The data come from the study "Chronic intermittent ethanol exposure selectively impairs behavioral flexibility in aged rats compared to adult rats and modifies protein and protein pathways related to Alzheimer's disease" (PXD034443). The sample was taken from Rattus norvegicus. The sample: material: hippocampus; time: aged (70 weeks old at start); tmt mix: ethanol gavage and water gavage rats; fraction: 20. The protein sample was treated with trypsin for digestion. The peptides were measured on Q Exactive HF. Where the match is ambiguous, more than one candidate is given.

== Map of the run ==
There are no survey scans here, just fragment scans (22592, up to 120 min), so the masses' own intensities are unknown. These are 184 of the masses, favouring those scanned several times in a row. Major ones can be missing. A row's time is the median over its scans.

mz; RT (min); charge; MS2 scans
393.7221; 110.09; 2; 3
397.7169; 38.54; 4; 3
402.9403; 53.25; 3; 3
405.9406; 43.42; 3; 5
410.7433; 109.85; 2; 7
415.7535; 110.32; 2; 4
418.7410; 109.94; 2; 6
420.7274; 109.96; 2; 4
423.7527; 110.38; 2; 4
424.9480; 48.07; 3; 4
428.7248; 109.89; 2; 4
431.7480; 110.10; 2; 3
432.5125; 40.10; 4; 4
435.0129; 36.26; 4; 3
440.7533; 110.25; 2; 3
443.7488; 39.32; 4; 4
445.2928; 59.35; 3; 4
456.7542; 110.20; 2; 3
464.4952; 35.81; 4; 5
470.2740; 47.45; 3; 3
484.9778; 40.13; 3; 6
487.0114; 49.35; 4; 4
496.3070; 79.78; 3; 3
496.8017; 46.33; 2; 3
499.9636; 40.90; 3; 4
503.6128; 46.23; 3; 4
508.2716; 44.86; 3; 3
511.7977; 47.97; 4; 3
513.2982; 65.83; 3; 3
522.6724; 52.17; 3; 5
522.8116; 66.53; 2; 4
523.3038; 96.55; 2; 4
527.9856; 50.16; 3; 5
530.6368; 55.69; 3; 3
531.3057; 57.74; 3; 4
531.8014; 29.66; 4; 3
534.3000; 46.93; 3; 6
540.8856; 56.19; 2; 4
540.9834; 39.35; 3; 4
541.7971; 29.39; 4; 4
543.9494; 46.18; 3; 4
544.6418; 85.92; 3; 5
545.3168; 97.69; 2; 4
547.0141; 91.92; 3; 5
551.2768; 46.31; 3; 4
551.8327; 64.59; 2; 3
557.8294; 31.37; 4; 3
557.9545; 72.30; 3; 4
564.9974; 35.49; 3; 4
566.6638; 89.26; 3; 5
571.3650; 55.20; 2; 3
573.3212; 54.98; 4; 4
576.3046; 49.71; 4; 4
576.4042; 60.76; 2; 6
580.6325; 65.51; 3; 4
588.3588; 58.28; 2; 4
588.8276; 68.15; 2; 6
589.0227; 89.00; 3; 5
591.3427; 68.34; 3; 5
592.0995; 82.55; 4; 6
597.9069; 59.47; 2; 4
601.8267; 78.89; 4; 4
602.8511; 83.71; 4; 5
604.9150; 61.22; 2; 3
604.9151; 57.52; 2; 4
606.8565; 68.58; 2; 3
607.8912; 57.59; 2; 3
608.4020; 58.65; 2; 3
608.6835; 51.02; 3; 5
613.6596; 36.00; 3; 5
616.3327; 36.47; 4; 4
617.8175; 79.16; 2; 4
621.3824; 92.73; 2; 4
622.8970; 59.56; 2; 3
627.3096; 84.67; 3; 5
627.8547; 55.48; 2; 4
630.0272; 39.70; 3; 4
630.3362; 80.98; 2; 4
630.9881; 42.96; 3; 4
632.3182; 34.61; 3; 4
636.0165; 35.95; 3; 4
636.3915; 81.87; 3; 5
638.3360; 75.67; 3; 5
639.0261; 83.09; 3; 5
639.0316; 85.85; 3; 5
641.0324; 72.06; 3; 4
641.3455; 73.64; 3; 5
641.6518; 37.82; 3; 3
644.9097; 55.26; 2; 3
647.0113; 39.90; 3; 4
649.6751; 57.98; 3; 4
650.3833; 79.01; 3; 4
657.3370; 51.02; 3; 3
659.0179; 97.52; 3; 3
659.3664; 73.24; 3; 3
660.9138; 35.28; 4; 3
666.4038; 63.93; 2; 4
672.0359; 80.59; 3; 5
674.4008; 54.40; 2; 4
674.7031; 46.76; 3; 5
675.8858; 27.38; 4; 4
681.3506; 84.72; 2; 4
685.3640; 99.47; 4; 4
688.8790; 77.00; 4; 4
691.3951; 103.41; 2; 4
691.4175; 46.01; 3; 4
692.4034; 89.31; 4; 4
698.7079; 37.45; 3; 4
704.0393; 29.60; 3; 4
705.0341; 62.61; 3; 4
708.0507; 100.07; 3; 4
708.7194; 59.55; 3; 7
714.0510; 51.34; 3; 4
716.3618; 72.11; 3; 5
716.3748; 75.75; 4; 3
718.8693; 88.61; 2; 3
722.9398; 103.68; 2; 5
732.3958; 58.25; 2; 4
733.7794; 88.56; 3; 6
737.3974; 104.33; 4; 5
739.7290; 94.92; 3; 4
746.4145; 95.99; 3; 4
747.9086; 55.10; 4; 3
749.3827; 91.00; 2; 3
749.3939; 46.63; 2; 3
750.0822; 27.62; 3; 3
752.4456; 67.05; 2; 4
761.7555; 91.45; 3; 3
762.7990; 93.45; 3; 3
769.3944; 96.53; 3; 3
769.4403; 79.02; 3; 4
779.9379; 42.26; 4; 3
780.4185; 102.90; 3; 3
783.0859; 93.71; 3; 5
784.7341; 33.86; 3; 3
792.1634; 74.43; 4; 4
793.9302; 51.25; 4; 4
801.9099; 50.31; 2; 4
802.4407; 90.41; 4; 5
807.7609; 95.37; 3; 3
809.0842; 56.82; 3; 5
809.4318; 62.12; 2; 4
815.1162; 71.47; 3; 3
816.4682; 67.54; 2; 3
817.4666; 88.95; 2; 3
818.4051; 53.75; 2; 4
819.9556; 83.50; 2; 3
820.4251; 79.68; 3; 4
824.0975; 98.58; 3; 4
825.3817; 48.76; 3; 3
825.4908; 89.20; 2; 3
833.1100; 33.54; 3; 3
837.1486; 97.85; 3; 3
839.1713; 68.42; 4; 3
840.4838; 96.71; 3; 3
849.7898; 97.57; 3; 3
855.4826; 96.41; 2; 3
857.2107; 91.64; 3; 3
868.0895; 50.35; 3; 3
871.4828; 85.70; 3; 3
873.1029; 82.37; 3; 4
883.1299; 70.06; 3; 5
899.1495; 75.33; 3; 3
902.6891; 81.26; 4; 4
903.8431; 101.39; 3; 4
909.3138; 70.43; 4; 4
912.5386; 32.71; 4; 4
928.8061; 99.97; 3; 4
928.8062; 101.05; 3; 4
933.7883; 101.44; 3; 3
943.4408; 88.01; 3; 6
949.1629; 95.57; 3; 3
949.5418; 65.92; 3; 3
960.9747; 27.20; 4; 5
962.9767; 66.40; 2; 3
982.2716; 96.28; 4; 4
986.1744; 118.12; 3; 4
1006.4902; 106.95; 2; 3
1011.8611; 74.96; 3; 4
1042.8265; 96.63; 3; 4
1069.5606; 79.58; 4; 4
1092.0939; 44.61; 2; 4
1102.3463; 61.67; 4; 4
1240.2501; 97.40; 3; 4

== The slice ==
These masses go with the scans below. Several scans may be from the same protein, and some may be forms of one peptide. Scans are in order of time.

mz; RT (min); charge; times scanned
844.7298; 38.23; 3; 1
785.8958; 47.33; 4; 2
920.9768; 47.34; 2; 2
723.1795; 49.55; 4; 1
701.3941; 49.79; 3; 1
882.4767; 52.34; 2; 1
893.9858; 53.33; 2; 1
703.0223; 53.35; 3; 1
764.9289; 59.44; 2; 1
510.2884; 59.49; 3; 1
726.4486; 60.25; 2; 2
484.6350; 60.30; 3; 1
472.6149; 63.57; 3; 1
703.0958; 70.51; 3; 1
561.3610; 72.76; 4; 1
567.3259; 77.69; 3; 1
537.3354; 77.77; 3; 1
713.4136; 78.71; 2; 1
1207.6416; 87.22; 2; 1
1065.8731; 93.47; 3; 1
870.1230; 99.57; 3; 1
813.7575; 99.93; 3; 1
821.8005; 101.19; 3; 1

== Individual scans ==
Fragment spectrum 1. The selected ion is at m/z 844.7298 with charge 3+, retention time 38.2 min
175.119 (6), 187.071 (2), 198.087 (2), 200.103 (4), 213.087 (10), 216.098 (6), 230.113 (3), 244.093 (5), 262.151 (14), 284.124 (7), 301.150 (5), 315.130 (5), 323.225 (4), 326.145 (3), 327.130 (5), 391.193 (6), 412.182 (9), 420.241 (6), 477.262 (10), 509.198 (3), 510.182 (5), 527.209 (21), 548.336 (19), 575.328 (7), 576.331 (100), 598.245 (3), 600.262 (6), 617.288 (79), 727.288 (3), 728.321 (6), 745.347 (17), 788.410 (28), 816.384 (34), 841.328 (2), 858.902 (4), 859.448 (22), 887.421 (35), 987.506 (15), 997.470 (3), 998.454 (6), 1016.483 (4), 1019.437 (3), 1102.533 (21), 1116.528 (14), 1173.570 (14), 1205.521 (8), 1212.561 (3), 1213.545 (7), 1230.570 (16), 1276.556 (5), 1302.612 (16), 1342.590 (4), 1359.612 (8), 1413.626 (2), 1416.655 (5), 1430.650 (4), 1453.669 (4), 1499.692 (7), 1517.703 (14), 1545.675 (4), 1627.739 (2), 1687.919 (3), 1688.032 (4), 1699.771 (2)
Potential peptides:
1. [TMTpro]-DGVPDAQDAENTQAAQPEESR (prob. 0.99)
Protein: ATP-binding cassette subfamily C member 4 (Abcc4, F1M3J4)
Peak annotations: {"175.119": "y(1)", "262.151": "y(2)", "391.193": "y(3)", "617.288": "y(5)", "745.347": "y(6)", "816.384": "y(7)", "887.421": "y(8)", "1116.528": "y(10)", "1230.570": "y(11)", "1359.612": "y(12)", "1430.650": "y(13)", "1545.675": "y(14)", "420.241": "b(1)", "477.262": "b(2)", "576.331": "b(3)", "788.410": "b(5)", "859.448": "b(6)", "987.506": "b(7)", "1102.533": "b(8)", "1173.570": "b(9)", "1302.612": "b(10)", "1416.655": "b(11)", "1517.703": "b(12)", "600.262": "y(5)-NH3", "728.321": "y(6)-NH3", "997.470": "y(9)-H2O", "998.454": "y(9)-NH3", "1212.561": "y(11)-H2O", "1213.545": "y(11)-NH3", "1342.590": "y(12)-NH3", "1413.626": "y(13)-NH3", "1499.692": "b(12)-H2O", "1627.739": "b(13)-H2O", "1699.771": "b(14)-NH3", "548.336": "a(3)", "187.071": "internal DA", "198.087": "internal NT-H2O", "200.103": "internal AQ", "213.087": "internal PD", "216.098": "internal NT", "230.113": "internal TQ", "244.093": "internal QD", "284.124": "internal PDA", "301.150": "internal TQA", "315.130": "internal DAQ", "412.182": "internal PDAQ", "527.209": "internal PDAQD", "598.245": "internal PDAQDA"}

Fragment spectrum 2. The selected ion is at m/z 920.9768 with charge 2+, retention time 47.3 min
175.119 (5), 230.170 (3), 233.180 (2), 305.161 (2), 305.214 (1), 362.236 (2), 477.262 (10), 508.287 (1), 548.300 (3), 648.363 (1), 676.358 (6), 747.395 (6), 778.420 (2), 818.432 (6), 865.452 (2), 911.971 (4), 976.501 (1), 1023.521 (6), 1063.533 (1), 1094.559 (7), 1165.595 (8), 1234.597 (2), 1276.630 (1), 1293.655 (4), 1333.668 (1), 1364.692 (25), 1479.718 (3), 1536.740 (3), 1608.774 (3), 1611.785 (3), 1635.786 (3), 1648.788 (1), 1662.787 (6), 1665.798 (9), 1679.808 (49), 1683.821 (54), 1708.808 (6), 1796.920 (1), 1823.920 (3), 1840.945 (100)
Potential peptides:
1. [TMTpro]-GDAQAATGSGGGVSVFR (prob. 0.99)
Protein: Kelch repeat and BTB domain containing 11 (Kbtbd11, D4A5J1)
Peak annotations: {"175.119": "y(1)", "508.287": "y(4)", "778.420": "y(8)", "865.452": "y(9)", "1023.521": "y(11)", "1094.559": "y(12)", "1165.595": "y(13)", "1293.655": "y(14)", "1364.692": "y(15)", "1479.718": "y(16)", "362.236": "b(1)", "477.262": "b(2)", "548.300": "b(3)", "676.358": "b(4)", "747.395": "b(5)", "818.432": "b(6)", "976.501": "b(8)", "1063.533": "b(9)", "1234.597": "b(12)", "1333.668": "b(13)", "305.161": "y(2)-NH3", "1276.630": "y(14)-NH3", "648.363": "a(4)", "911.971": "parent-H2O^2", "1840.945": "parent", "305.214": "tag ion"}

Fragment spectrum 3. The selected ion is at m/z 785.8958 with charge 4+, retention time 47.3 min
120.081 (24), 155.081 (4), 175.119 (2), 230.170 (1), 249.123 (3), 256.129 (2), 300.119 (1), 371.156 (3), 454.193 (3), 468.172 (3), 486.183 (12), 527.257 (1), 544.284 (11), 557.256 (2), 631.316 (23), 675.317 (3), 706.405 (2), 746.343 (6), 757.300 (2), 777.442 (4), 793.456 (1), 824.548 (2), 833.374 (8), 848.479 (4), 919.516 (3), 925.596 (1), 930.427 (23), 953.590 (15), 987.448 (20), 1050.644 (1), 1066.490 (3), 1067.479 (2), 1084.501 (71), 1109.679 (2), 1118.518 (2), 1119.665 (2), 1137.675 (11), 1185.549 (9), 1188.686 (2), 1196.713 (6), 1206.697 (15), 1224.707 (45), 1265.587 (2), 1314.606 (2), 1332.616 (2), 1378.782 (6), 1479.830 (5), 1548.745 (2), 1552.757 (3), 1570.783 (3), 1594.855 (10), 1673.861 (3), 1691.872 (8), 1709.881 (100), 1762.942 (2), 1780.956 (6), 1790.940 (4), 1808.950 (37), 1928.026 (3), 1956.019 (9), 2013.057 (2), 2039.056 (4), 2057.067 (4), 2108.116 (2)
Potential peptides:
1. [TMTpro]-SK[TMTpro]EPSSPGTDDVFTPGPSDSPGSQR (prob. 0.99)
Protein: Sodium/hydrogen exchanger 1 (Slc9a1, P26431)
Peak annotations: {"175.119": "y(1)", "544.284": "y(5)", "631.316": "y(6)", "746.343": "y(7)", "833.374": "y(8)", "930.427": "y(9)", "987.448": "y(10)", "1084.501": "y(11)", "1185.549": "y(12)", "1332.616": "y(13)", "824.548": "b(2)", "953.590": "b(3)", "1050.644": "b(4)", "1137.675": "b(5)", "1224.707": "b(6)", "1378.782": "b(8)", "1479.830": "b(9)", "1594.855": "b(10)", "1709.881": "b(11)", "1808.950": "b(12)", "1956.019": "b(13)", "2057.067": "b(14)", "527.257": "y(5)-NH3", "1066.490": "y(11)-H2O", "1067.479": "y(11)-NH3", "1314.606": "y(13)-H2O", "1119.665": "b(5)-H2O", "1206.697": "b(6)-H2O", "1691.872": "b(11)-H2O", "1790.940": "b(12)-H2O", "2039.056": "b(14)-H2O", "925.596": "a(3)", "1109.679": "a(5)", "1196.713": "a(6)", "1780.956": "a(12)", "1928.026": "a(13)", "1570.783": "parent^2", "155.081": "internal PG", "249.123": "internal FT", "256.129": "internal PGT", "300.119": "internal PSD", "371.156": "internal PGTD", "454.193": "internal PGPSD", "486.183": "internal PGTDD", "120.081": "imm(F)"}
Probable second peptide in the scan: [TMTpro]-QTTAAAAATFSEQVGGGSGGAGR (3+), giving y(9) 675.317, b(4) 706.405, b(5) 777.442, b(6) 848.479, b(7) 919.516, y(13) 1118.518, y(14) 1265.587

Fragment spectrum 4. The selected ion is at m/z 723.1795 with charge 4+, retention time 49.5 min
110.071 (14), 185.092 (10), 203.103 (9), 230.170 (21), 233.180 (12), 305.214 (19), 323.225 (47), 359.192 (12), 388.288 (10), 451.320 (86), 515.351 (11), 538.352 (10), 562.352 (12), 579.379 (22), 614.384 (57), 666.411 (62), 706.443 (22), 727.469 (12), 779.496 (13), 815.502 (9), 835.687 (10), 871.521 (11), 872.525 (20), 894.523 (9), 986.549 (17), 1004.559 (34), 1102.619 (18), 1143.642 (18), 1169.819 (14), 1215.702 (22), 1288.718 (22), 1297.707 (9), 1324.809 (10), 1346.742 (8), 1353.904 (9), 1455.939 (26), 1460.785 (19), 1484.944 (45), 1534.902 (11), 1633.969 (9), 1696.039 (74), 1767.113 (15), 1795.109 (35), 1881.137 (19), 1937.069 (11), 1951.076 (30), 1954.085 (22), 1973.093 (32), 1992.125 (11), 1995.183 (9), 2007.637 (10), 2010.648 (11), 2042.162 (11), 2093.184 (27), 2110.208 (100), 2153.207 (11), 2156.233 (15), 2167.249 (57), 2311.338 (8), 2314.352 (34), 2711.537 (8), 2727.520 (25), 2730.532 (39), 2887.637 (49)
Potential peptides:
1. [TMTpro]-K[TMTpro]K[TMTpro]PSMPNVSNDLSQK[TMTpro] (prob. 0.99)
Protein: Histone lysine acetyltransferase CREBBP (Crebbp, Q6JHU9)
Peak annotations: {"451.320": "y(1)", "579.379": "y(2)", "666.411": "y(3)", "779.496": "y(4)", "894.523": "y(5)", "2153.207": "y(14)", "1169.819": "b(2)", "1353.904": "b(4)", "1484.944": "b(5)", "1696.039": "b(7)", "1795.109": "b(8)", "2311.338": "b(13)", "562.352": "y(2)-NH3", "2093.184": "b(11)-H2O", "1767.113": "a(8)", "305.214": "tag ion"}

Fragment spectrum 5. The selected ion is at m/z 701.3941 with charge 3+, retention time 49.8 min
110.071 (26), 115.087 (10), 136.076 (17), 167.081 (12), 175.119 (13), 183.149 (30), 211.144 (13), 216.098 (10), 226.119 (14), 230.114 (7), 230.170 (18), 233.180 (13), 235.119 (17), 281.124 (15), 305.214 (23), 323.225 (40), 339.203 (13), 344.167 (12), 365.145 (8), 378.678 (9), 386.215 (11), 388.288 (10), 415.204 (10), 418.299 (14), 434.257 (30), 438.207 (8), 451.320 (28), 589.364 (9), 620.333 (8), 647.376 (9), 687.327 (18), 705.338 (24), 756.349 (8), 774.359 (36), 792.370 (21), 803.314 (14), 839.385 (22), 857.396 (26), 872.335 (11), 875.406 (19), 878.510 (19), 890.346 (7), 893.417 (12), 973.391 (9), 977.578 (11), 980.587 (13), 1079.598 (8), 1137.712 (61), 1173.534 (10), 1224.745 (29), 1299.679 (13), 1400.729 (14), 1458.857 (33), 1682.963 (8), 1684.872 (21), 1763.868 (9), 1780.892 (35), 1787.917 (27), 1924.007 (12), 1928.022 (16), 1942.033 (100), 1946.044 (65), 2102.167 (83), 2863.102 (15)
Potential peptides:
1. [TMTpro]-IGNLTGYC[Carbamidomethyl]TK[TMTpro]PNR (prob. 0.90)
Protein: G protein nucleolar 3 like (Gnl3l, D3ZMZ9)
Peak annotations: {"175.119": "y(1)", "386.215": "y(3)", "1079.598": "y(6)", "1299.679": "y(8)", "1400.729": "y(9)", "1684.872": "y(12)", "418.299": "b(1)", "589.364": "b(3)", "2102.167": "parent", "136.076": "imm(Y)", "305.214": "tag ion"}

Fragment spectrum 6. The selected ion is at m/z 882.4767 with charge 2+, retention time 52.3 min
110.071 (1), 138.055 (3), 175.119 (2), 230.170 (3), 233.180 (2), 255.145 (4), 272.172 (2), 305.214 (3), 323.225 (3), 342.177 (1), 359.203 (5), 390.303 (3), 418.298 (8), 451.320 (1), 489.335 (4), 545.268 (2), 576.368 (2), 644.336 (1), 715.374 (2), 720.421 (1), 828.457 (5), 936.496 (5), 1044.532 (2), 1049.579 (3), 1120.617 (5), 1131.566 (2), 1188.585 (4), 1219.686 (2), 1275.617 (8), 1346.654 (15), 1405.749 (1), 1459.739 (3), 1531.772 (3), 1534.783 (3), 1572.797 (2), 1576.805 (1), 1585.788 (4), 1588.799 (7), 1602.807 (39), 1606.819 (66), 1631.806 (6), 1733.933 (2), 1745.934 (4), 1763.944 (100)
Potential peptides:
1. [TMTpro]-LASGSSELAVGESPR (prob. 0.99)
Protein: Sorting nexin 7 (Snx7, F7EXP7)
Peak annotations: {"175.119": "y(1)", "272.172": "y(2)", "359.203": "y(3)", "545.268": "y(5)", "644.336": "y(6)", "715.374": "y(7)", "828.457": "y(8)", "1044.532": "y(10)", "1131.566": "y(11)", "1188.585": "y(12)", "1275.617": "y(13)", "1346.654": "y(14)", "418.298": "b(1)", "489.335": "b(2)", "576.368": "b(3)", "720.421": "b(5)", "936.496": "b(7)", "1049.579": "b(8)", "1120.617": "b(9)", "1219.686": "b(10)", "1405.749": "b(12)", "255.145": "y(2)-NH3", "342.177": "y(3)-NH3", "390.303": "a(1)", "1763.944": "parent", "305.214": "tag ion"}

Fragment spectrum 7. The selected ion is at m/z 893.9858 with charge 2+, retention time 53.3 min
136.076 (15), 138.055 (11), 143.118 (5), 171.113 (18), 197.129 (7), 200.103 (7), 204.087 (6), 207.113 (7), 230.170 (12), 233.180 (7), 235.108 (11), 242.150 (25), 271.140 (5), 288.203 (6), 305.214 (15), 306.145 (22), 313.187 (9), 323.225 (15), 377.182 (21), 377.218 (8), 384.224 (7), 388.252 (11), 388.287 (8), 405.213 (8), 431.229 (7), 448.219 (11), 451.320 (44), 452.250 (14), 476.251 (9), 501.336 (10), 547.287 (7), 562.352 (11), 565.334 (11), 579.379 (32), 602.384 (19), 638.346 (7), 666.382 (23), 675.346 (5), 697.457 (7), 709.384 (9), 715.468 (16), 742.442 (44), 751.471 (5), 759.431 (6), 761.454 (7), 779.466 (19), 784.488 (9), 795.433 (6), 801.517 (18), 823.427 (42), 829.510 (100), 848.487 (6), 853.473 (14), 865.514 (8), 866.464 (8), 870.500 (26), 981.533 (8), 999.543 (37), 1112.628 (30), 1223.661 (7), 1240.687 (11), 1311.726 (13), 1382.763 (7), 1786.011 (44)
Potential peptides:
1. VAAYAAQLEQYQK[TMTpro] (prob. 0.99)
Protein: Beta-soluble NSF attachment protein (Napb, P85969)
Peak annotations: {"451.320": "y(1)", "579.379": "y(2)", "742.442": "y(3)", "870.500": "y(4)", "999.543": "y(5)", "1112.628": "y(6)", "1240.687": "y(7)", "1311.726": "y(8)", "1382.763": "y(9)", "171.113": "b(2)", "242.150": "b(3)", "405.213": "b(4)", "476.251": "b(5)", "547.287": "b(6)", "675.346": "b(7)", "562.352": "y(2)-NH3", "853.473": "y(4)-NH3", "981.533": "y(5)-H2O", "1223.661": "y(7)-NH3", "143.118": "a(2)", "377.218": "a(4)", "271.140": "internal AAQ", "306.145": "internal AAY", "313.187": "internal AQL", "377.182": "internal AAYA", "384.224": "internal AAQL", "136.076": "imm(Y)", "305.214": "tag ion"}

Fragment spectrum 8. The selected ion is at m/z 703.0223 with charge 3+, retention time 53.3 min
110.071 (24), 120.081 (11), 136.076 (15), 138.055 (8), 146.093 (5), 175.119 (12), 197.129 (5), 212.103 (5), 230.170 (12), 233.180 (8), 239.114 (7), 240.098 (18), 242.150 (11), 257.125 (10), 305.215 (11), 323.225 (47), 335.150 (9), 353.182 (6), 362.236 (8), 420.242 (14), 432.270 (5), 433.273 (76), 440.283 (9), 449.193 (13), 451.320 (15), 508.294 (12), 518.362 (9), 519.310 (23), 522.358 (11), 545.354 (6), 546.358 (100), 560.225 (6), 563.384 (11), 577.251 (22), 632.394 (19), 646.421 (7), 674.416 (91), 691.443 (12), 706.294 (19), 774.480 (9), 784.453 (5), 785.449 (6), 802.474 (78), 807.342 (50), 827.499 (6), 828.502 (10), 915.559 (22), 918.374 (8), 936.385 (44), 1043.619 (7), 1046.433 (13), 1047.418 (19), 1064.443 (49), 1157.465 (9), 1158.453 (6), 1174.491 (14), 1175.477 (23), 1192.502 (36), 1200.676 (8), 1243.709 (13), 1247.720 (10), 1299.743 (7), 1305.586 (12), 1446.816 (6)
Potential peptides:
1. [TMTpro]-GALQQLQQETEQNC[Carbamidomethyl]R (prob. 0.99)
Protein: Kinesin-like protein (Kifc2, A0A0G2K857)
Peak annotations: {"175.119": "y(1)", "335.150": "y(2)", "449.193": "y(3)", "577.251": "y(4)", "706.294": "y(5)", "807.342": "y(6)", "936.385": "y(7)", "1064.443": "y(8)", "1192.502": "y(9)", "1305.586": "y(10)", "362.236": "b(1)", "433.273": "b(2)", "546.358": "b(3)", "674.416": "b(4)", "802.474": "b(5)", "915.559": "b(6)", "1043.619": "b(7)", "560.225": "y(4)-NH3", "918.374": "y(7)-H2O", "1046.433": "y(8)-H2O", "1047.418": "y(8)-NH3", "1174.491": "y(9)-H2O", "1175.477": "y(9)-NH3", "785.449": "b(5)-NH3", "518.362": "a(3)", "646.421": "a(4)", "774.480": "a(5)", "242.150": "internal LQ", "257.125": "internal QQ", "305.215": "tag ion"}

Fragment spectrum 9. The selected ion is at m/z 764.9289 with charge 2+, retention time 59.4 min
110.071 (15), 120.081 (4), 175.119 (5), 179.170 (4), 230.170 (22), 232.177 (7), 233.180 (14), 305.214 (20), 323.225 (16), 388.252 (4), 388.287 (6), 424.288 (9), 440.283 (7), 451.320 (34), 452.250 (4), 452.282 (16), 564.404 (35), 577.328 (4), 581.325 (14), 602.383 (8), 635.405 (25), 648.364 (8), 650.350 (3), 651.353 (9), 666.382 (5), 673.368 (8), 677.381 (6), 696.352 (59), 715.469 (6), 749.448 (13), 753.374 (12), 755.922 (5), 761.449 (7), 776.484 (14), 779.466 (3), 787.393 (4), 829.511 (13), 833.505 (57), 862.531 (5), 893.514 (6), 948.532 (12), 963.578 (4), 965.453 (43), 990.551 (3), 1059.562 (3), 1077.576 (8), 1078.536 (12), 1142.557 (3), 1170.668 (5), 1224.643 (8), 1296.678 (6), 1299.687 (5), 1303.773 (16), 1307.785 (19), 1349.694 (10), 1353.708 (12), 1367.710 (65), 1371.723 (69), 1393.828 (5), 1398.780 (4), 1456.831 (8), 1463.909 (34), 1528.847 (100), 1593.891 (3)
Potential peptides:
1. [TMTpro]-FEDGPDLK[TMTpro] (prob. 0.99)
Protein: Sorting nexin 7 (Snx7, F7EXP7)
Peak annotations: {"451.320": "y(1)", "564.404": "y(2)", "776.484": "y(4)", "833.505": "y(5)", "948.532": "y(6)", "1077.576": "y(7)", "452.282": "b(1)", "581.325": "b(2)", "696.352": "b(3)", "753.374": "b(4)", "965.453": "b(6)", "1078.536": "b(7)", "1059.562": "y(7)-H2O", "424.288": "a(1)", "755.922": "parent-H2O^2", "1528.847": "parent", "120.081": "imm(F)", "305.214": "tag ion"}

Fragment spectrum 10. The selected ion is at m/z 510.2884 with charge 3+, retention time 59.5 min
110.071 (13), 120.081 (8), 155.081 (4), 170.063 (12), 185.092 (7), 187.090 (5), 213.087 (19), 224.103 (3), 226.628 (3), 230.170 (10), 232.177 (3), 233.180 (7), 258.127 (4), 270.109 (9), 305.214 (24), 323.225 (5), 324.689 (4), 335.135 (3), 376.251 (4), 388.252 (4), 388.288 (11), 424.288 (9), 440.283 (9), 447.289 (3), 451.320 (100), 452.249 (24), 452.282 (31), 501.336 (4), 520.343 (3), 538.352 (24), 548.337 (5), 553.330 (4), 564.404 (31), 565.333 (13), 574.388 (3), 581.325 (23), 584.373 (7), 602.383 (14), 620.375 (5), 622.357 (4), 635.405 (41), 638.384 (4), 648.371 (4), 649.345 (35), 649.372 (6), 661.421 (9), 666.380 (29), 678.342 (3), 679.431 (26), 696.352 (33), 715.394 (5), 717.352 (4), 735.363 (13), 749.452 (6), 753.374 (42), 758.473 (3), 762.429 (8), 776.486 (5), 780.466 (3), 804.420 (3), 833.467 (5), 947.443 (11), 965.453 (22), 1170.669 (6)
The same neutral mass as scan 9, at another charge and at about the same time. Shared peaks include scan 9's b(1), b(2), b(3), b(4), b(6), y(1), y(2) and y(4).
Potential peptides:
1. [TMTpro]-FEDGPDLK[TMTpro] (prob. 0.99)
Protein: Sorting nexin 7 (Snx7, F7EXP7)
Peak annotations: {"451.320": "y(1)", "564.404": "y(2)", "679.431": "y(3)", "776.486": "y(4)", "452.282": "b(1)", "581.325": "b(2)", "696.352": "b(3)", "753.374": "b(4)", "965.453": "b(6)", "661.421": "y(3)-H2O", "758.473": "y(4)-H2O", "678.342": "b(3)-H2O", "735.363": "b(4)-H2O", "947.443": "b(6)-H2O", "424.288": "a(1)", "553.330": "a(2)", "155.081": "internal GP", "185.092": "internal PD-CO", "213.087": "internal PD", "270.109": "internal DGP", "120.081": "imm(F)", "305.214": "tag ion"}

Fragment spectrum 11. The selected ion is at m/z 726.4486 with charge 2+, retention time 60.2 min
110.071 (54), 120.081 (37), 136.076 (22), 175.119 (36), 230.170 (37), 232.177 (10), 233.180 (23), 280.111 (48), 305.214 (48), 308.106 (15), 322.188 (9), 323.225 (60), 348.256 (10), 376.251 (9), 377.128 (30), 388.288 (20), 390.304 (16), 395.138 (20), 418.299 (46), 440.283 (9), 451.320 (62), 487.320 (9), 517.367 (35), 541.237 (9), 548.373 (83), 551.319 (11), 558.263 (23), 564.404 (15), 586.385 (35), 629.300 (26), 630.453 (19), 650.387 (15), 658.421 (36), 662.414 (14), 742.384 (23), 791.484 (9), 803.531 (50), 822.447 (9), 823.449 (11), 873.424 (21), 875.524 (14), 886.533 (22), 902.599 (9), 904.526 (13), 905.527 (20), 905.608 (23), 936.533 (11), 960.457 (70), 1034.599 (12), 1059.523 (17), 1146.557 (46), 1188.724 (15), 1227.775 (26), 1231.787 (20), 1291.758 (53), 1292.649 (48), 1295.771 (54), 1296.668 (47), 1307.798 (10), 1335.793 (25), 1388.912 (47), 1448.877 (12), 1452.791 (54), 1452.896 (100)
Potential peptides:
1. [TMTpro]-LVLC[Carbamidomethyl]NPK[TMTpro] (prob. 0.99)
Protein: TNF receptor-associated factor (Traf3, A0A0G2K7X2)
Peak annotations: {"451.320": "y(1)", "548.373": "y(2)", "662.414": "y(3)", "822.447": "y(4)", "1034.599": "y(6)", "418.299": "b(1)", "517.367": "b(2)", "630.453": "b(3)", "904.526": "b(5)", "390.304": "a(1)", "305.214": "tag ion"}

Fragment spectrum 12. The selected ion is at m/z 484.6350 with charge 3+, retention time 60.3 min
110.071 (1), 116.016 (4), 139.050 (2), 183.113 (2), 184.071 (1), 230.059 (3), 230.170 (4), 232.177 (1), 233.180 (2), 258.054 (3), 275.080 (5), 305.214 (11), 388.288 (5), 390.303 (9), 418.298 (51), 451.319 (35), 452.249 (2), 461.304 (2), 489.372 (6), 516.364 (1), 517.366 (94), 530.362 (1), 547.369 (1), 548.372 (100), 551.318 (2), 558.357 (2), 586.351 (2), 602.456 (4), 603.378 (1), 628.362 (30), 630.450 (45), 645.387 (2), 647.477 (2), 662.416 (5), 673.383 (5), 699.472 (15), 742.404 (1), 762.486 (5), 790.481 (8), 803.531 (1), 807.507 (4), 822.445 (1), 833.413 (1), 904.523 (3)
The same neutral mass as scan 11, in a different charge state and at about the same time. Shared peaks include that scan's b(1), b(2), b(3), b(5), y(1), y(2), y(3) and y(4).
Potential peptides:
1. [TMTpro]-LVLC[Carbamidomethyl]NPK[TMTpro] (prob. 0.99)
Protein: TNF receptor-associated factor (Traf3, A0A0G2K7X2)
Peak annotations: {"451.319": "y(1)", "548.372": "y(2)", "662.416": "y(3)", "822.445": "y(4)", "418.298": "b(1)", "517.366": "b(2)", "630.450": "b(3)", "790.481": "b(4)", "904.523": "b(5)", "530.362": "y(2)-H2O", "645.387": "y(3)-NH3", "390.303": "a(1)", "489.372": "a(2)", "602.456": "a(3)", "762.486": "a(4)", "275.080": "internal C[Carbamidomethyl]N", "305.214": "tag ion"}

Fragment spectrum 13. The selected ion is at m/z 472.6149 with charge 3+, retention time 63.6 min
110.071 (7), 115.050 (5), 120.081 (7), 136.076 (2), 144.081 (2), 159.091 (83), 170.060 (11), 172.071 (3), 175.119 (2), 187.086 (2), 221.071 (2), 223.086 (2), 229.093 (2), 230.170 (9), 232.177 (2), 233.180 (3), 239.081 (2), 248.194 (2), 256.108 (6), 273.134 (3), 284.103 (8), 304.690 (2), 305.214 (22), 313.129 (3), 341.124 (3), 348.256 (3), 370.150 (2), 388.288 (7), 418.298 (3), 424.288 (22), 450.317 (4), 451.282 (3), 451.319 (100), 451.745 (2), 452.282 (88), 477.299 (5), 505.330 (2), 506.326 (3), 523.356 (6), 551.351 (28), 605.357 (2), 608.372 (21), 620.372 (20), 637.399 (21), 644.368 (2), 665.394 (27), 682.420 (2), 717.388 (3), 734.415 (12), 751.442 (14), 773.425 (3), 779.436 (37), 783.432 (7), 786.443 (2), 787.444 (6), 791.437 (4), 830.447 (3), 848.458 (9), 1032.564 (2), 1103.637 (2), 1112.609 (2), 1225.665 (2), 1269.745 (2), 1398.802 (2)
Potential peptides:
1. [TMTpro]-FVGGNWK[TMTpro] (prob. 0.99)
Protein: Triosephosphate isomerase (Tpi1, P48500)
Peak annotations: {"451.319": "y(1)", "637.399": "y(2)", "751.442": "y(3)", "452.282": "b(1)", "551.351": "b(2)", "608.372": "b(3)", "665.394": "b(4)", "779.436": "b(5)", "620.372": "y(2)-NH3", "734.415": "y(3)-NH3", "791.437": "y(4)-NH3", "848.458": "y(5)-NH3", "424.288": "a(1)", "523.356": "a(2)", "115.050": "internal GG", "172.071": "internal GN", "229.093": "internal GGN", "120.081": "imm(F)", "159.091": "imm(W)", "305.214": "tag ion"}

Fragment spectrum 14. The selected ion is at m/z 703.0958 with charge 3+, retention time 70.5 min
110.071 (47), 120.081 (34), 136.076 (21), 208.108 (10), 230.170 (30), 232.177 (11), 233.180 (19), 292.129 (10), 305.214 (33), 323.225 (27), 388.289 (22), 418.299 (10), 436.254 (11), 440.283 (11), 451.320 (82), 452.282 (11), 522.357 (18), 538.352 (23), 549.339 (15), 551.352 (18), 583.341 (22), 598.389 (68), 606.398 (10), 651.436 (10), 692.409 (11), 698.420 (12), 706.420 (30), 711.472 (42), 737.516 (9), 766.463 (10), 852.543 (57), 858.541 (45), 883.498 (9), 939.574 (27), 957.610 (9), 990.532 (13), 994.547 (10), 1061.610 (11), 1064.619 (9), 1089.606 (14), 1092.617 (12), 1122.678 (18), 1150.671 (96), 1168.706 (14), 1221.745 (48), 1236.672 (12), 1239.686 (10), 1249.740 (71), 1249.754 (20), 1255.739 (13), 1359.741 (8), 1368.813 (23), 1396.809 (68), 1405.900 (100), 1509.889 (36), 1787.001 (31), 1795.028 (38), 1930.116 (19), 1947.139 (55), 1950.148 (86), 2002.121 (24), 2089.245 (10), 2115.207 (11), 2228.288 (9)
Potential peptides:
1. [TMTpro]-K[TMTpro]DSPNVFLFK[TMTpro] (prob. 0.99)
Protein: Cannabinoid receptor 1 (Cnr1, P20272)
Peak annotations: {"451.320": "y(1)", "598.389": "y(2)", "711.472": "y(3)", "858.541": "y(4)", "957.610": "y(5)", "1168.706": "y(7)", "1255.739": "y(8)", "737.516": "b(1)", "852.543": "b(2)", "939.574": "b(3)", "1150.671": "b(5)", "1249.740": "b(6)", "1396.809": "b(7)", "1509.889": "b(8)", "1122.678": "a(5)", "1221.745": "a(6)", "1368.813": "a(7)", "120.081": "imm(F)", "305.214": "tag ion"}

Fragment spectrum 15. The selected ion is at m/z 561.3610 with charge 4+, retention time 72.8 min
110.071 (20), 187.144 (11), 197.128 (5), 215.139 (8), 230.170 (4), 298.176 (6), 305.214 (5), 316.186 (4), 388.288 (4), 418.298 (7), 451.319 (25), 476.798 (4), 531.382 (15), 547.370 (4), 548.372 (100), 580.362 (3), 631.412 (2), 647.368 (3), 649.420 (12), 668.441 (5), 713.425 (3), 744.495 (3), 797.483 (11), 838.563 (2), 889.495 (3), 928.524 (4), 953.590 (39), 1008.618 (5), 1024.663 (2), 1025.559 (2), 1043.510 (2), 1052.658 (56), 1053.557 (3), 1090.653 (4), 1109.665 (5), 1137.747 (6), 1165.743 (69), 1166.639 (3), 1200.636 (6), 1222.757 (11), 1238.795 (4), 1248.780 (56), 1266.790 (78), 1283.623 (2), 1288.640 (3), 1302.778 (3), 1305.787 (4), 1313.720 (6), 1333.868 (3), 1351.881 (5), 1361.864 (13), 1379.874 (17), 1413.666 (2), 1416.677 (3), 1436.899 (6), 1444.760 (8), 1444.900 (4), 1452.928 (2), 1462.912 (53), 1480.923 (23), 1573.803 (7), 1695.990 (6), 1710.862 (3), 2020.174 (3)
Potential peptides:
1. [TMTpro]-TK[TMTpro]DVLTITLTPK[TMTpro] (prob. 0.99)
Protein: Ig gamma-2A chain C region (Igg-2a, P20760)
Peak annotations: {"451.319": "y(1)", "548.372": "y(2)", "649.420": "y(3)", "838.563": "b(2)", "953.590": "b(3)", "1052.658": "b(4)", "1165.743": "b(5)", "1266.790": "b(6)", "1379.874": "b(7)", "1480.923": "b(8)", "631.412": "y(3)-H2O", "744.495": "y(4)-H2O", "1248.780": "b(6)-H2O", "1361.864": "b(7)-H2O", "1462.912": "b(8)-H2O", "1024.663": "a(4)", "1137.747": "a(5)", "1238.795": "a(6)", "1351.881": "a(7)", "1452.928": "a(8)", "187.144": "internal LT-CO", "197.128": "internal LT-H2O", "215.139": "internal LT", "298.176": "internal TIT-H2O", "316.186": "internal TIT", "305.214": "tag ion"}

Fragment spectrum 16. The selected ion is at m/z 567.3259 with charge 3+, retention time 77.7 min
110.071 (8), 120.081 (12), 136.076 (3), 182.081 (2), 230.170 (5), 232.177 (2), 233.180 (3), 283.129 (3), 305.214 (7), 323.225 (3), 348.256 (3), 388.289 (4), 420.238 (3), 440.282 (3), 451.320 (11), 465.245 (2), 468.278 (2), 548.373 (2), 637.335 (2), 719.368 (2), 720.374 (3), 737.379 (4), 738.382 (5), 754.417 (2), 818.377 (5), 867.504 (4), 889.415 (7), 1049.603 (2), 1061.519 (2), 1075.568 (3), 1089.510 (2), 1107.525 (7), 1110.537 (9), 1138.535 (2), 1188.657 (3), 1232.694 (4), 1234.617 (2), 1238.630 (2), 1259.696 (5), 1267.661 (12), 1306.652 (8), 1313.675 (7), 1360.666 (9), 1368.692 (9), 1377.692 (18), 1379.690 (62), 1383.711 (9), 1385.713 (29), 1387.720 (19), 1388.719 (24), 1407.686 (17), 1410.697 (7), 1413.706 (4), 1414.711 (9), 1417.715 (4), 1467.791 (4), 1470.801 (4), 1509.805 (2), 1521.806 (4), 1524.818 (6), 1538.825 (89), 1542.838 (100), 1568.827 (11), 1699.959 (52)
Potential peptides: unassigned

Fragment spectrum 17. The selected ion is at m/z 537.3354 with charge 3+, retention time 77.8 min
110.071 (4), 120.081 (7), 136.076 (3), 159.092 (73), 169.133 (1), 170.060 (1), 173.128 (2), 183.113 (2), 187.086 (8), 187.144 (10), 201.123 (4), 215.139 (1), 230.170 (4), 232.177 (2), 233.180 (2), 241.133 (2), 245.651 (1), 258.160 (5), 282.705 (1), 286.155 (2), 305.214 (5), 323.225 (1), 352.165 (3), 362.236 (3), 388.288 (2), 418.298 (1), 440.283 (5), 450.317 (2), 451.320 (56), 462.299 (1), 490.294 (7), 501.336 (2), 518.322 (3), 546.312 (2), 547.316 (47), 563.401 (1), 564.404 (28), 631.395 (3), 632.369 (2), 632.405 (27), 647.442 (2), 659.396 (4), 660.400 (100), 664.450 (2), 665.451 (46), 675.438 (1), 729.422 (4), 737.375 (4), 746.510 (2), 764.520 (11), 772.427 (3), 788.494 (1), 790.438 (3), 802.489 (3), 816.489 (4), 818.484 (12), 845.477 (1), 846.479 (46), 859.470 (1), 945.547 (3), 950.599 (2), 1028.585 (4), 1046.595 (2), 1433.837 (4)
Potential peptides:
1. [TMTpro]-GQGLWVTLK[TMTpro] (prob. 0.99)
Protein: Dedicator of cyto-kinesis 1 (Dock1, A0ABK0LYE1)
Peak annotations: {"451.320": "y(1)", "564.404": "y(2)", "282.705": "y(2)^2", "665.451": "y(3)", "764.520": "y(4)", "950.599": "y(5)", "362.236": "b(1)", "490.294": "b(2)", "547.316": "b(3)", "660.400": "b(4)", "846.479": "b(5)", "945.547": "b(6)", "1046.595": "b(7)", "647.442": "y(3)-H2O", "746.510": "y(4)-H2O", "1028.585": "b(7)-H2O", "462.299": "a(2)", "632.405": "a(4)", "818.484": "a(5)", "173.128": "internal VT-CO", "183.113": "internal VT-H2O", "187.144": "internal TL-CO", "201.123": "internal VT", "215.139": "internal TL", "258.160": "internal WV-CO", "286.155": "internal WV", "159.092": "imm(W)", "305.214": "tag ion"}

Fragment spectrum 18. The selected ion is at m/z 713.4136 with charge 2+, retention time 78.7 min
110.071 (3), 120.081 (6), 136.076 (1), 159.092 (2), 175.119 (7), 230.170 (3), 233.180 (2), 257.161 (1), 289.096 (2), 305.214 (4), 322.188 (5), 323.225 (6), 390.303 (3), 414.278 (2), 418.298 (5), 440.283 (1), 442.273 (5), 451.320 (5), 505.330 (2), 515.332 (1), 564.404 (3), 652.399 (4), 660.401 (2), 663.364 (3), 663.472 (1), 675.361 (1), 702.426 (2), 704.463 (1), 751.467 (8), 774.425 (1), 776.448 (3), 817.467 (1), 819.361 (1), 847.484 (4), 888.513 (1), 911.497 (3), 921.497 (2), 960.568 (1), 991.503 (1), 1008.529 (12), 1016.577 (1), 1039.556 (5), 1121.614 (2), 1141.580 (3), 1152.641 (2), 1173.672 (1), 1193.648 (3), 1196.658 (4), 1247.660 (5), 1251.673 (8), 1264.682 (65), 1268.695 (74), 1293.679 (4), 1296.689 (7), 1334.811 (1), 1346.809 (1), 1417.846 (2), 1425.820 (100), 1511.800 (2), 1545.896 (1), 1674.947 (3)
Potential peptides:
1. [TMTpro]-ISFVC[Carbamidomethyl]QIVR (prob. 0.99)
Protein: Dedicator of cyto-kinesis 1 (Dock1, A0ABK0LYE1)
Peak annotations: {"175.119": "y(1)", "515.332": "y(4)", "675.361": "y(5)", "774.425": "y(6)", "921.497": "y(7)", "1008.529": "y(8)", "418.298": "b(1)", "505.330": "b(2)", "652.399": "b(3)", "751.467": "b(4)", "911.497": "b(5)", "1039.556": "b(6)", "1152.641": "b(7)", "257.161": "y(2)-NH3", "991.503": "y(8)-NH3", "390.303": "a(1)", "1425.820": "parent", "120.081": "imm(F)", "305.214": "tag ion"}

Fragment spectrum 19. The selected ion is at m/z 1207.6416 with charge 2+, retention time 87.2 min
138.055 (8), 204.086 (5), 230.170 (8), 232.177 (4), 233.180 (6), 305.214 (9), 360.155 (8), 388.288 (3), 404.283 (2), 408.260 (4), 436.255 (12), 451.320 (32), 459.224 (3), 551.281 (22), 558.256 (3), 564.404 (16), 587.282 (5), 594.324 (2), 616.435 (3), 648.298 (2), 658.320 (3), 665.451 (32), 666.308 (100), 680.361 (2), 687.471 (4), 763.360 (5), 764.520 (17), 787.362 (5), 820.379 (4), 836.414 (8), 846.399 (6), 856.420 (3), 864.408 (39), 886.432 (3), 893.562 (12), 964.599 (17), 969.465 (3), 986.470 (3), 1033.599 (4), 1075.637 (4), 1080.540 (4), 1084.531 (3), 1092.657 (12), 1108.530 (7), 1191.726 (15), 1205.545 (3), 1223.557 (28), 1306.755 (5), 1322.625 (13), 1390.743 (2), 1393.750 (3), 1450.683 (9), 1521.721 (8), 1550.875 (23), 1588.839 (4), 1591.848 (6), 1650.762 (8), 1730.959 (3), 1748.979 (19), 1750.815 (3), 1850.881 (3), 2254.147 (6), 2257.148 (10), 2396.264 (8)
Potential peptides:
1. [TMTpro]-MDDPTPFDVQAEVTLK[TMTpro] (prob. 0.99)
Protein: Carbonyl reductase [NADPH] 3 (Cbr3, B2GV72)
Peak annotations: {"451.320": "y(1)", "564.404": "y(2)", "665.451": "y(3)", "764.520": "y(4)", "893.562": "y(5)", "964.599": "y(6)", "1092.657": "y(7)", "1191.726": "y(8)", "1306.755": "y(9)", "1550.875": "y(11)", "1748.979": "y(13)", "436.255": "b(1)", "551.281": "b(2)", "666.308": "b(3)", "763.360": "b(4)", "864.408": "b(5)", "1108.530": "b(7)", "1223.557": "b(8)", "1322.625": "b(9)", "1450.683": "b(10)", "1521.721": "b(11)", "1650.762": "b(12)", "1850.881": "b(14)", "1075.637": "y(7)-NH3", "1730.959": "y(13)-H2O", "648.298": "b(3)-H2O", "846.399": "b(5)-H2O", "1205.545": "b(8)-H2O", "408.260": "a(1)", "836.414": "a(5)", "1080.540": "a(7)", "360.155": "internal PFD", "459.224": "internal PFDV", "558.256": "internal PTPFD", "587.282": "internal PFDVQ", "658.320": "internal PFDVQA", "305.214": "tag ion"}

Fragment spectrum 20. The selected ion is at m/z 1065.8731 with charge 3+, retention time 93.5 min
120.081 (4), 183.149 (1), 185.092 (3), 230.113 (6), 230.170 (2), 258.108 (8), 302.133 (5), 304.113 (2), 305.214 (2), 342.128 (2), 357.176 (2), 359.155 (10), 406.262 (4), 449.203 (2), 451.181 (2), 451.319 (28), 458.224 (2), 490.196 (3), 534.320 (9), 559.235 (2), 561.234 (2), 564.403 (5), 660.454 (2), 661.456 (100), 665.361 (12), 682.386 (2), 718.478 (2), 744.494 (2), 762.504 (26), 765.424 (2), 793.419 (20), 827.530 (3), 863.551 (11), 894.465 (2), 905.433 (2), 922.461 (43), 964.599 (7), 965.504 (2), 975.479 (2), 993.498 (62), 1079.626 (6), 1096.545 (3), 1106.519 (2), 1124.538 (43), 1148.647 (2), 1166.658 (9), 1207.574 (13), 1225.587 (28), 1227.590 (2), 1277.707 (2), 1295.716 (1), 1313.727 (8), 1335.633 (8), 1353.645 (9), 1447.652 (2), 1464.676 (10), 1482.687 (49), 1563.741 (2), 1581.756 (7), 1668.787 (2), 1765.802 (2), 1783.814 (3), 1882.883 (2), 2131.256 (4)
Potential peptides:
1. [TMTpro]-TQMQEAMTQEVSDVFSDTTTPIK[TMTpro] (prob. 0.99)
Protein: Vinculin (Vcl, P85972)
Peak annotations: {"451.319": "y(1)", "564.403": "y(2)", "661.456": "y(3)", "762.504": "y(4)", "863.551": "y(5)", "964.599": "y(6)", "1079.626": "y(7)", "1166.658": "y(8)", "1313.727": "y(9)", "406.262": "b(1)", "534.320": "b(2)", "665.361": "b(3)", "793.419": "b(4)", "922.461": "b(5)", "993.498": "b(6)", "1124.538": "b(7)", "1225.587": "b(8)", "1353.645": "b(9)", "1482.687": "b(10)", "1581.756": "b(11)", "1668.787": "b(12)", "1783.814": "b(13)", "1882.883": "b(14)", "744.494": "y(4)-H2O", "1148.647": "y(8)-H2O", "1295.716": "y(9)-H2O", "905.433": "b(5)-NH3", "975.479": "b(6)-H2O", "1106.519": "b(7)-H2O", "1207.574": "b(8)-H2O", "1335.633": "b(9)-H2O", "1464.676": "b(10)-H2O", "1563.741": "b(11)-H2O", "1765.802": "b(13)-H2O", "765.424": "a(4)", "894.465": "a(5)", "965.504": "a(6)", "1096.545": "a(7)", "230.113": "internal TQ", "258.108": "internal QE", "302.133": "internal VSD", "304.113": "internal SDT", "357.176": "internal QEV", "359.155": "internal TQE", "449.203": "internal SDVF", "451.181": "internal FSDT", "458.224": "internal TQEV", "490.196": "internal MTQE", "120.081": "imm(F)", "305.214": "tag ion"}

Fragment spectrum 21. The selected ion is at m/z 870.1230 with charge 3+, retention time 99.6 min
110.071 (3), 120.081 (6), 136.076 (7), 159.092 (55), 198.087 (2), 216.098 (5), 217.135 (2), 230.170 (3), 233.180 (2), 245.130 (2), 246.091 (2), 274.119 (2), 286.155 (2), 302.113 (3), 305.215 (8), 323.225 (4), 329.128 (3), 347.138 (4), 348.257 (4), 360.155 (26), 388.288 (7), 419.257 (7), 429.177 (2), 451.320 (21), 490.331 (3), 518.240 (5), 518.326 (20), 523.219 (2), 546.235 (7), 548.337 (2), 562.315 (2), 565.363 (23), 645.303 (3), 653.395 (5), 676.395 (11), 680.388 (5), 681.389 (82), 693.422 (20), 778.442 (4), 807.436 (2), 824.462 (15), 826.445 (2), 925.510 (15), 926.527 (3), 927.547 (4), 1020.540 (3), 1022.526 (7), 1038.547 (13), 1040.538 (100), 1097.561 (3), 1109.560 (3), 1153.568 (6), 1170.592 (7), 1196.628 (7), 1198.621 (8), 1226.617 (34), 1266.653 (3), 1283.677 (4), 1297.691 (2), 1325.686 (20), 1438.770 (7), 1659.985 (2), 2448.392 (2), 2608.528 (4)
Potential peptides:
1. [TMTpro]-NVYPFDWVIMNTMQNK[TMTpro] (prob. 0.99)
Protein: Dedicator of cyto-kinesis 1 (Dock1, A0ABK0LYE1)
Peak annotations: {"451.320": "y(1)", "565.363": "y(2)", "693.422": "y(3)", "824.462": "y(4)", "1170.592": "y(7)", "1283.677": "y(8)", "419.257": "b(1)", "518.326": "b(2)", "681.389": "b(3)", "778.442": "b(4)", "925.510": "b(5)", "1040.538": "b(6)", "1226.617": "b(7)", "1325.686": "b(8)", "1438.770": "b(9)", "548.337": "y(2)-NH3", "676.395": "y(3)-NH3", "807.436": "y(4)-NH3", "1153.568": "y(7)-NH3", "1266.653": "y(8)-NH3", "1022.526": "b(6)-H2O", "490.331": "a(2)", "653.395": "a(3)", "1198.621": "a(7)", "1297.691": "a(8)", "198.087": "internal NT-H2O", "216.098": "internal NT", "217.135": "internal PF-CO", "245.130": "internal PF", "246.091": "internal MN", "274.119": "internal DW-CO", "286.155": "internal WV", "302.113": "internal DW", "329.128": "internal MNT-H2O", "347.138": "internal MNT", "360.155": "internal PFD", "523.219": "internal YPFD", "546.235": "internal PFDW", "645.303": "internal PFDWV", "120.081": "imm(F)", "136.076": "imm(Y)", "159.092": "imm(W)", "305.215": "tag ion"}

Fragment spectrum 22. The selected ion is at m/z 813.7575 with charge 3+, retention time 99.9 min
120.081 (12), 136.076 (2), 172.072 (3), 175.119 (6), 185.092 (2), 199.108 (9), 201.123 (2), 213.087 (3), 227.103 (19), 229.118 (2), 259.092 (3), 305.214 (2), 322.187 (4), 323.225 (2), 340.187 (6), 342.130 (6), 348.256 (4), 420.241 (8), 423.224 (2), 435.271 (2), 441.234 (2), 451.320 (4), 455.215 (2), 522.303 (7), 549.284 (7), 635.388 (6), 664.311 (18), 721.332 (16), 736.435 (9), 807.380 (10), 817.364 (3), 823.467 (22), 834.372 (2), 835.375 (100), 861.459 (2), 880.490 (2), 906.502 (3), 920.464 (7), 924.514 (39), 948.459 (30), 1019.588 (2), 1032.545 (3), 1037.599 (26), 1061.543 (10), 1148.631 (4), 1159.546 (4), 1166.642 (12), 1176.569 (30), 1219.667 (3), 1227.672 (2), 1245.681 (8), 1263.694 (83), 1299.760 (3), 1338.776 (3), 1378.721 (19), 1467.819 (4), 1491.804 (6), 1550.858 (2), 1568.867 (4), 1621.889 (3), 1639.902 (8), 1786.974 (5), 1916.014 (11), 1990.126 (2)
Potential peptides:
1. [TMTpro]-DEDGNILDPELTSTISLFR (prob. 0.99)
Protein: Dedicator of cyto-kinesis 1 (Dock1, A0ABK0LYE1)
Peak annotations: {"175.119": "y(1)", "322.187": "y(2)", "435.271": "y(3)", "522.303": "y(4)", "635.388": "y(5)", "736.435": "y(6)", "823.467": "y(7)", "924.514": "y(8)", "1037.599": "y(9)", "1166.642": "y(10)", "1263.694": "y(11)", "1378.721": "y(12)", "1491.804": "y(13)", "420.241": "b(1)", "549.284": "b(2)", "664.311": "b(3)", "721.332": "b(4)", "835.375": "b(5)", "948.459": "b(6)", "1061.543": "b(7)", "1176.569": "b(8)", "906.502": "y(8)-H2O", "1019.588": "y(9)-H2O", "1148.631": "y(10)-H2O", "1245.681": "y(11)-H2O", "817.364": "b(5)-H2O", "1159.546": "b(8)-NH3", "807.380": "a(5)", "920.464": "a(6)", "172.072": "internal GN", "185.092": "internal DP-CO", "199.108": "internal PE-CO", "201.123": "internal IS", "213.087": "internal DP", "227.103": "internal PE", "229.118": "internal LD", "340.187": "internal PEL", "342.130": "internal DPE", "441.234": "internal PELT", "455.215": "internal LDPE", "120.081": "imm(F)", "305.214": "tag ion"}

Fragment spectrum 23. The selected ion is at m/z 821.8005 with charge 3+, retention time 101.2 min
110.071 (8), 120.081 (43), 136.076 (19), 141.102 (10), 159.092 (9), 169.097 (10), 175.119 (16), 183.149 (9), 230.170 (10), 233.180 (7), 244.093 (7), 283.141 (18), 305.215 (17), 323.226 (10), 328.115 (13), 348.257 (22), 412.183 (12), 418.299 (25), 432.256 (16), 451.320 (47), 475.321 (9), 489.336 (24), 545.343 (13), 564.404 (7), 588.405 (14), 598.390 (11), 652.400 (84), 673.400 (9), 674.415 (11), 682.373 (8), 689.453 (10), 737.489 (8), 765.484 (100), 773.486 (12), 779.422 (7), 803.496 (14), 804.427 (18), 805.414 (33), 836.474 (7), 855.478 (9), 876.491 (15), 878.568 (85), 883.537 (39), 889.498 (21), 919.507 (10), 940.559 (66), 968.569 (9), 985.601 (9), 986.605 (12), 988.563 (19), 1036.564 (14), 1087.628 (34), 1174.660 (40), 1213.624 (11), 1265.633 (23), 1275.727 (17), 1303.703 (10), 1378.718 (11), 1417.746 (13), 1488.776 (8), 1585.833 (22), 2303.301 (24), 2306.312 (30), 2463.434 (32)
Potential peptides:
1. [TMTpro]-IAYILPANESFGPLQISLGR (prob. 0.99)
Protein: Short transient receptor potential channel 3 (Trpc3, Q9JMI9)
Peak annotations: {"175.119": "y(1)", "432.256": "y(4)", "545.343": "y(5)", "673.400": "y(6)", "883.537": "y(8)", "940.559": "y(9)", "1087.628": "y(10)", "1174.660": "y(11)", "1303.703": "y(12)", "1417.746": "y(13)", "1488.776": "y(14)", "1585.833": "y(15)", "418.299": "b(1)", "489.336": "b(2)", "652.400": "b(3)", "765.484": "b(4)", "878.568": "b(5)", "737.489": "a(4)", "141.102": "internal PA-CO", "169.097": "internal PA", "244.093": "internal NE", "283.141": "internal PAN", "412.183": "internal PANE", "120.081": "imm(F)", "136.076": "imm(Y)", "305.215": "tag ion"}

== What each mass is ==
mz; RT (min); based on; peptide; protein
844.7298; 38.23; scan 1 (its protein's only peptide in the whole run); [TMTpro]-DGVPDAQDAENTQAAQPEESR; Abcc4 (rests on one peptide)
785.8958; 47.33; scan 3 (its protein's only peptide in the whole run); [TMTpro]-SK[TMTpro]EPSSPGTDDVFTPGPSDSPGSQR; Slc9a1 (rests on one peptide)
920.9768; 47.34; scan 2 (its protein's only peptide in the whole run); [TMTpro]-GDAQAATGSGGGVSVFR; Kbtbd11 (rests on one peptide)
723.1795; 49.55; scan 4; [TMTpro]-K[TMTpro]K[TMTpro]PSMPNVSNDLSQK[TMTpro]; Crebbp
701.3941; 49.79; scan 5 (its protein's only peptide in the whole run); [TMTpro]-IGNLTGYC[Carbamidomethyl]TK[TMTpro]PNR; Gnl3l (rests on one peptide)
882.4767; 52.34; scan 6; [TMTpro]-LASGSSELAVGESPR; Snx7
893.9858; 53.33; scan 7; VAAYAAQLEQYQK[TMTpro]; Napb
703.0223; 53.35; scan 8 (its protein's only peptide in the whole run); [TMTpro]-GALQQLQQETEQNC[Carbamidomethyl]R; Kifc2 (rests on one peptide)
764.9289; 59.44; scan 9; [TMTpro]-FEDGPDLK[TMTpro]; Snx7
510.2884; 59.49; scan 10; [TMTpro]-FEDGPDLK[TMTpro]; Snx7
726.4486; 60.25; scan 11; [TMTpro]-LVLC[Carbamidomethyl]NPK[TMTpro]; Traf3
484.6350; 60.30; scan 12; [TMTpro]-LVLC[Carbamidomethyl]NPK[TMTpro]; Traf3
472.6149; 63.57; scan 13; [TMTpro]-FVGGNWK[TMTpro]; Tpi1
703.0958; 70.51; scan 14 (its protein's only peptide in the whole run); [TMTpro]-K[TMTpro]DSPNVFLFK[TMTpro]; Cnr1 (rests on one peptide)
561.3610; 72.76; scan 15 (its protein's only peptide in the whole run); [TMTpro]-TK[TMTpro]DVLTITLTPK[TMTpro]; Igg-2a (rests on one peptide)
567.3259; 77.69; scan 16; unlabelled; -
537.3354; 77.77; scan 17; [TMTpro]-GQGLWVTLK[TMTpro]; Dock1
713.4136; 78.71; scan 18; [TMTpro]-ISFVC[Carbamidomethyl]QIVR; Dock1
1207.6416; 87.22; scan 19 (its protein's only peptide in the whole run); [TMTpro]-MDDPTPFDVQAEVTLK[TMTpro]; Cbr3 (rests on one peptide)
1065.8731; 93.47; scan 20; [TMTpro]-TQMQEAMTQEVSDVFSDTTTPIK[TMTpro]; Vcl
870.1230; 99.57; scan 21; [TMTpro]-NVYPFDWVIMNTMQNK[TMTpro]; Dock1
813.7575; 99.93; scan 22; [TMTpro]-DEDGNILDPELTSTISLFR; Dock1
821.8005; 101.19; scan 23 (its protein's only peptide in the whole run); [TMTpro]-IAYILPANESFGPLQISLGR; Trpc3 (rests on one peptide)

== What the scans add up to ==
- Scans 6, 9 and 10: 2 peptides of Sorting nexin 7 (Snx7, F7EXP7). These scans cover residues 119-133 and 194-201 of its 558 residues.
- Scans 17, 18, 21 and 22: 4 peptides of Dedicator of cyto-kinesis 1 (Dock1, A0ABK0LYE1). These scans cover residues 168-186, 295-303, 399-407 and 1000-1015 of its 1885 residues.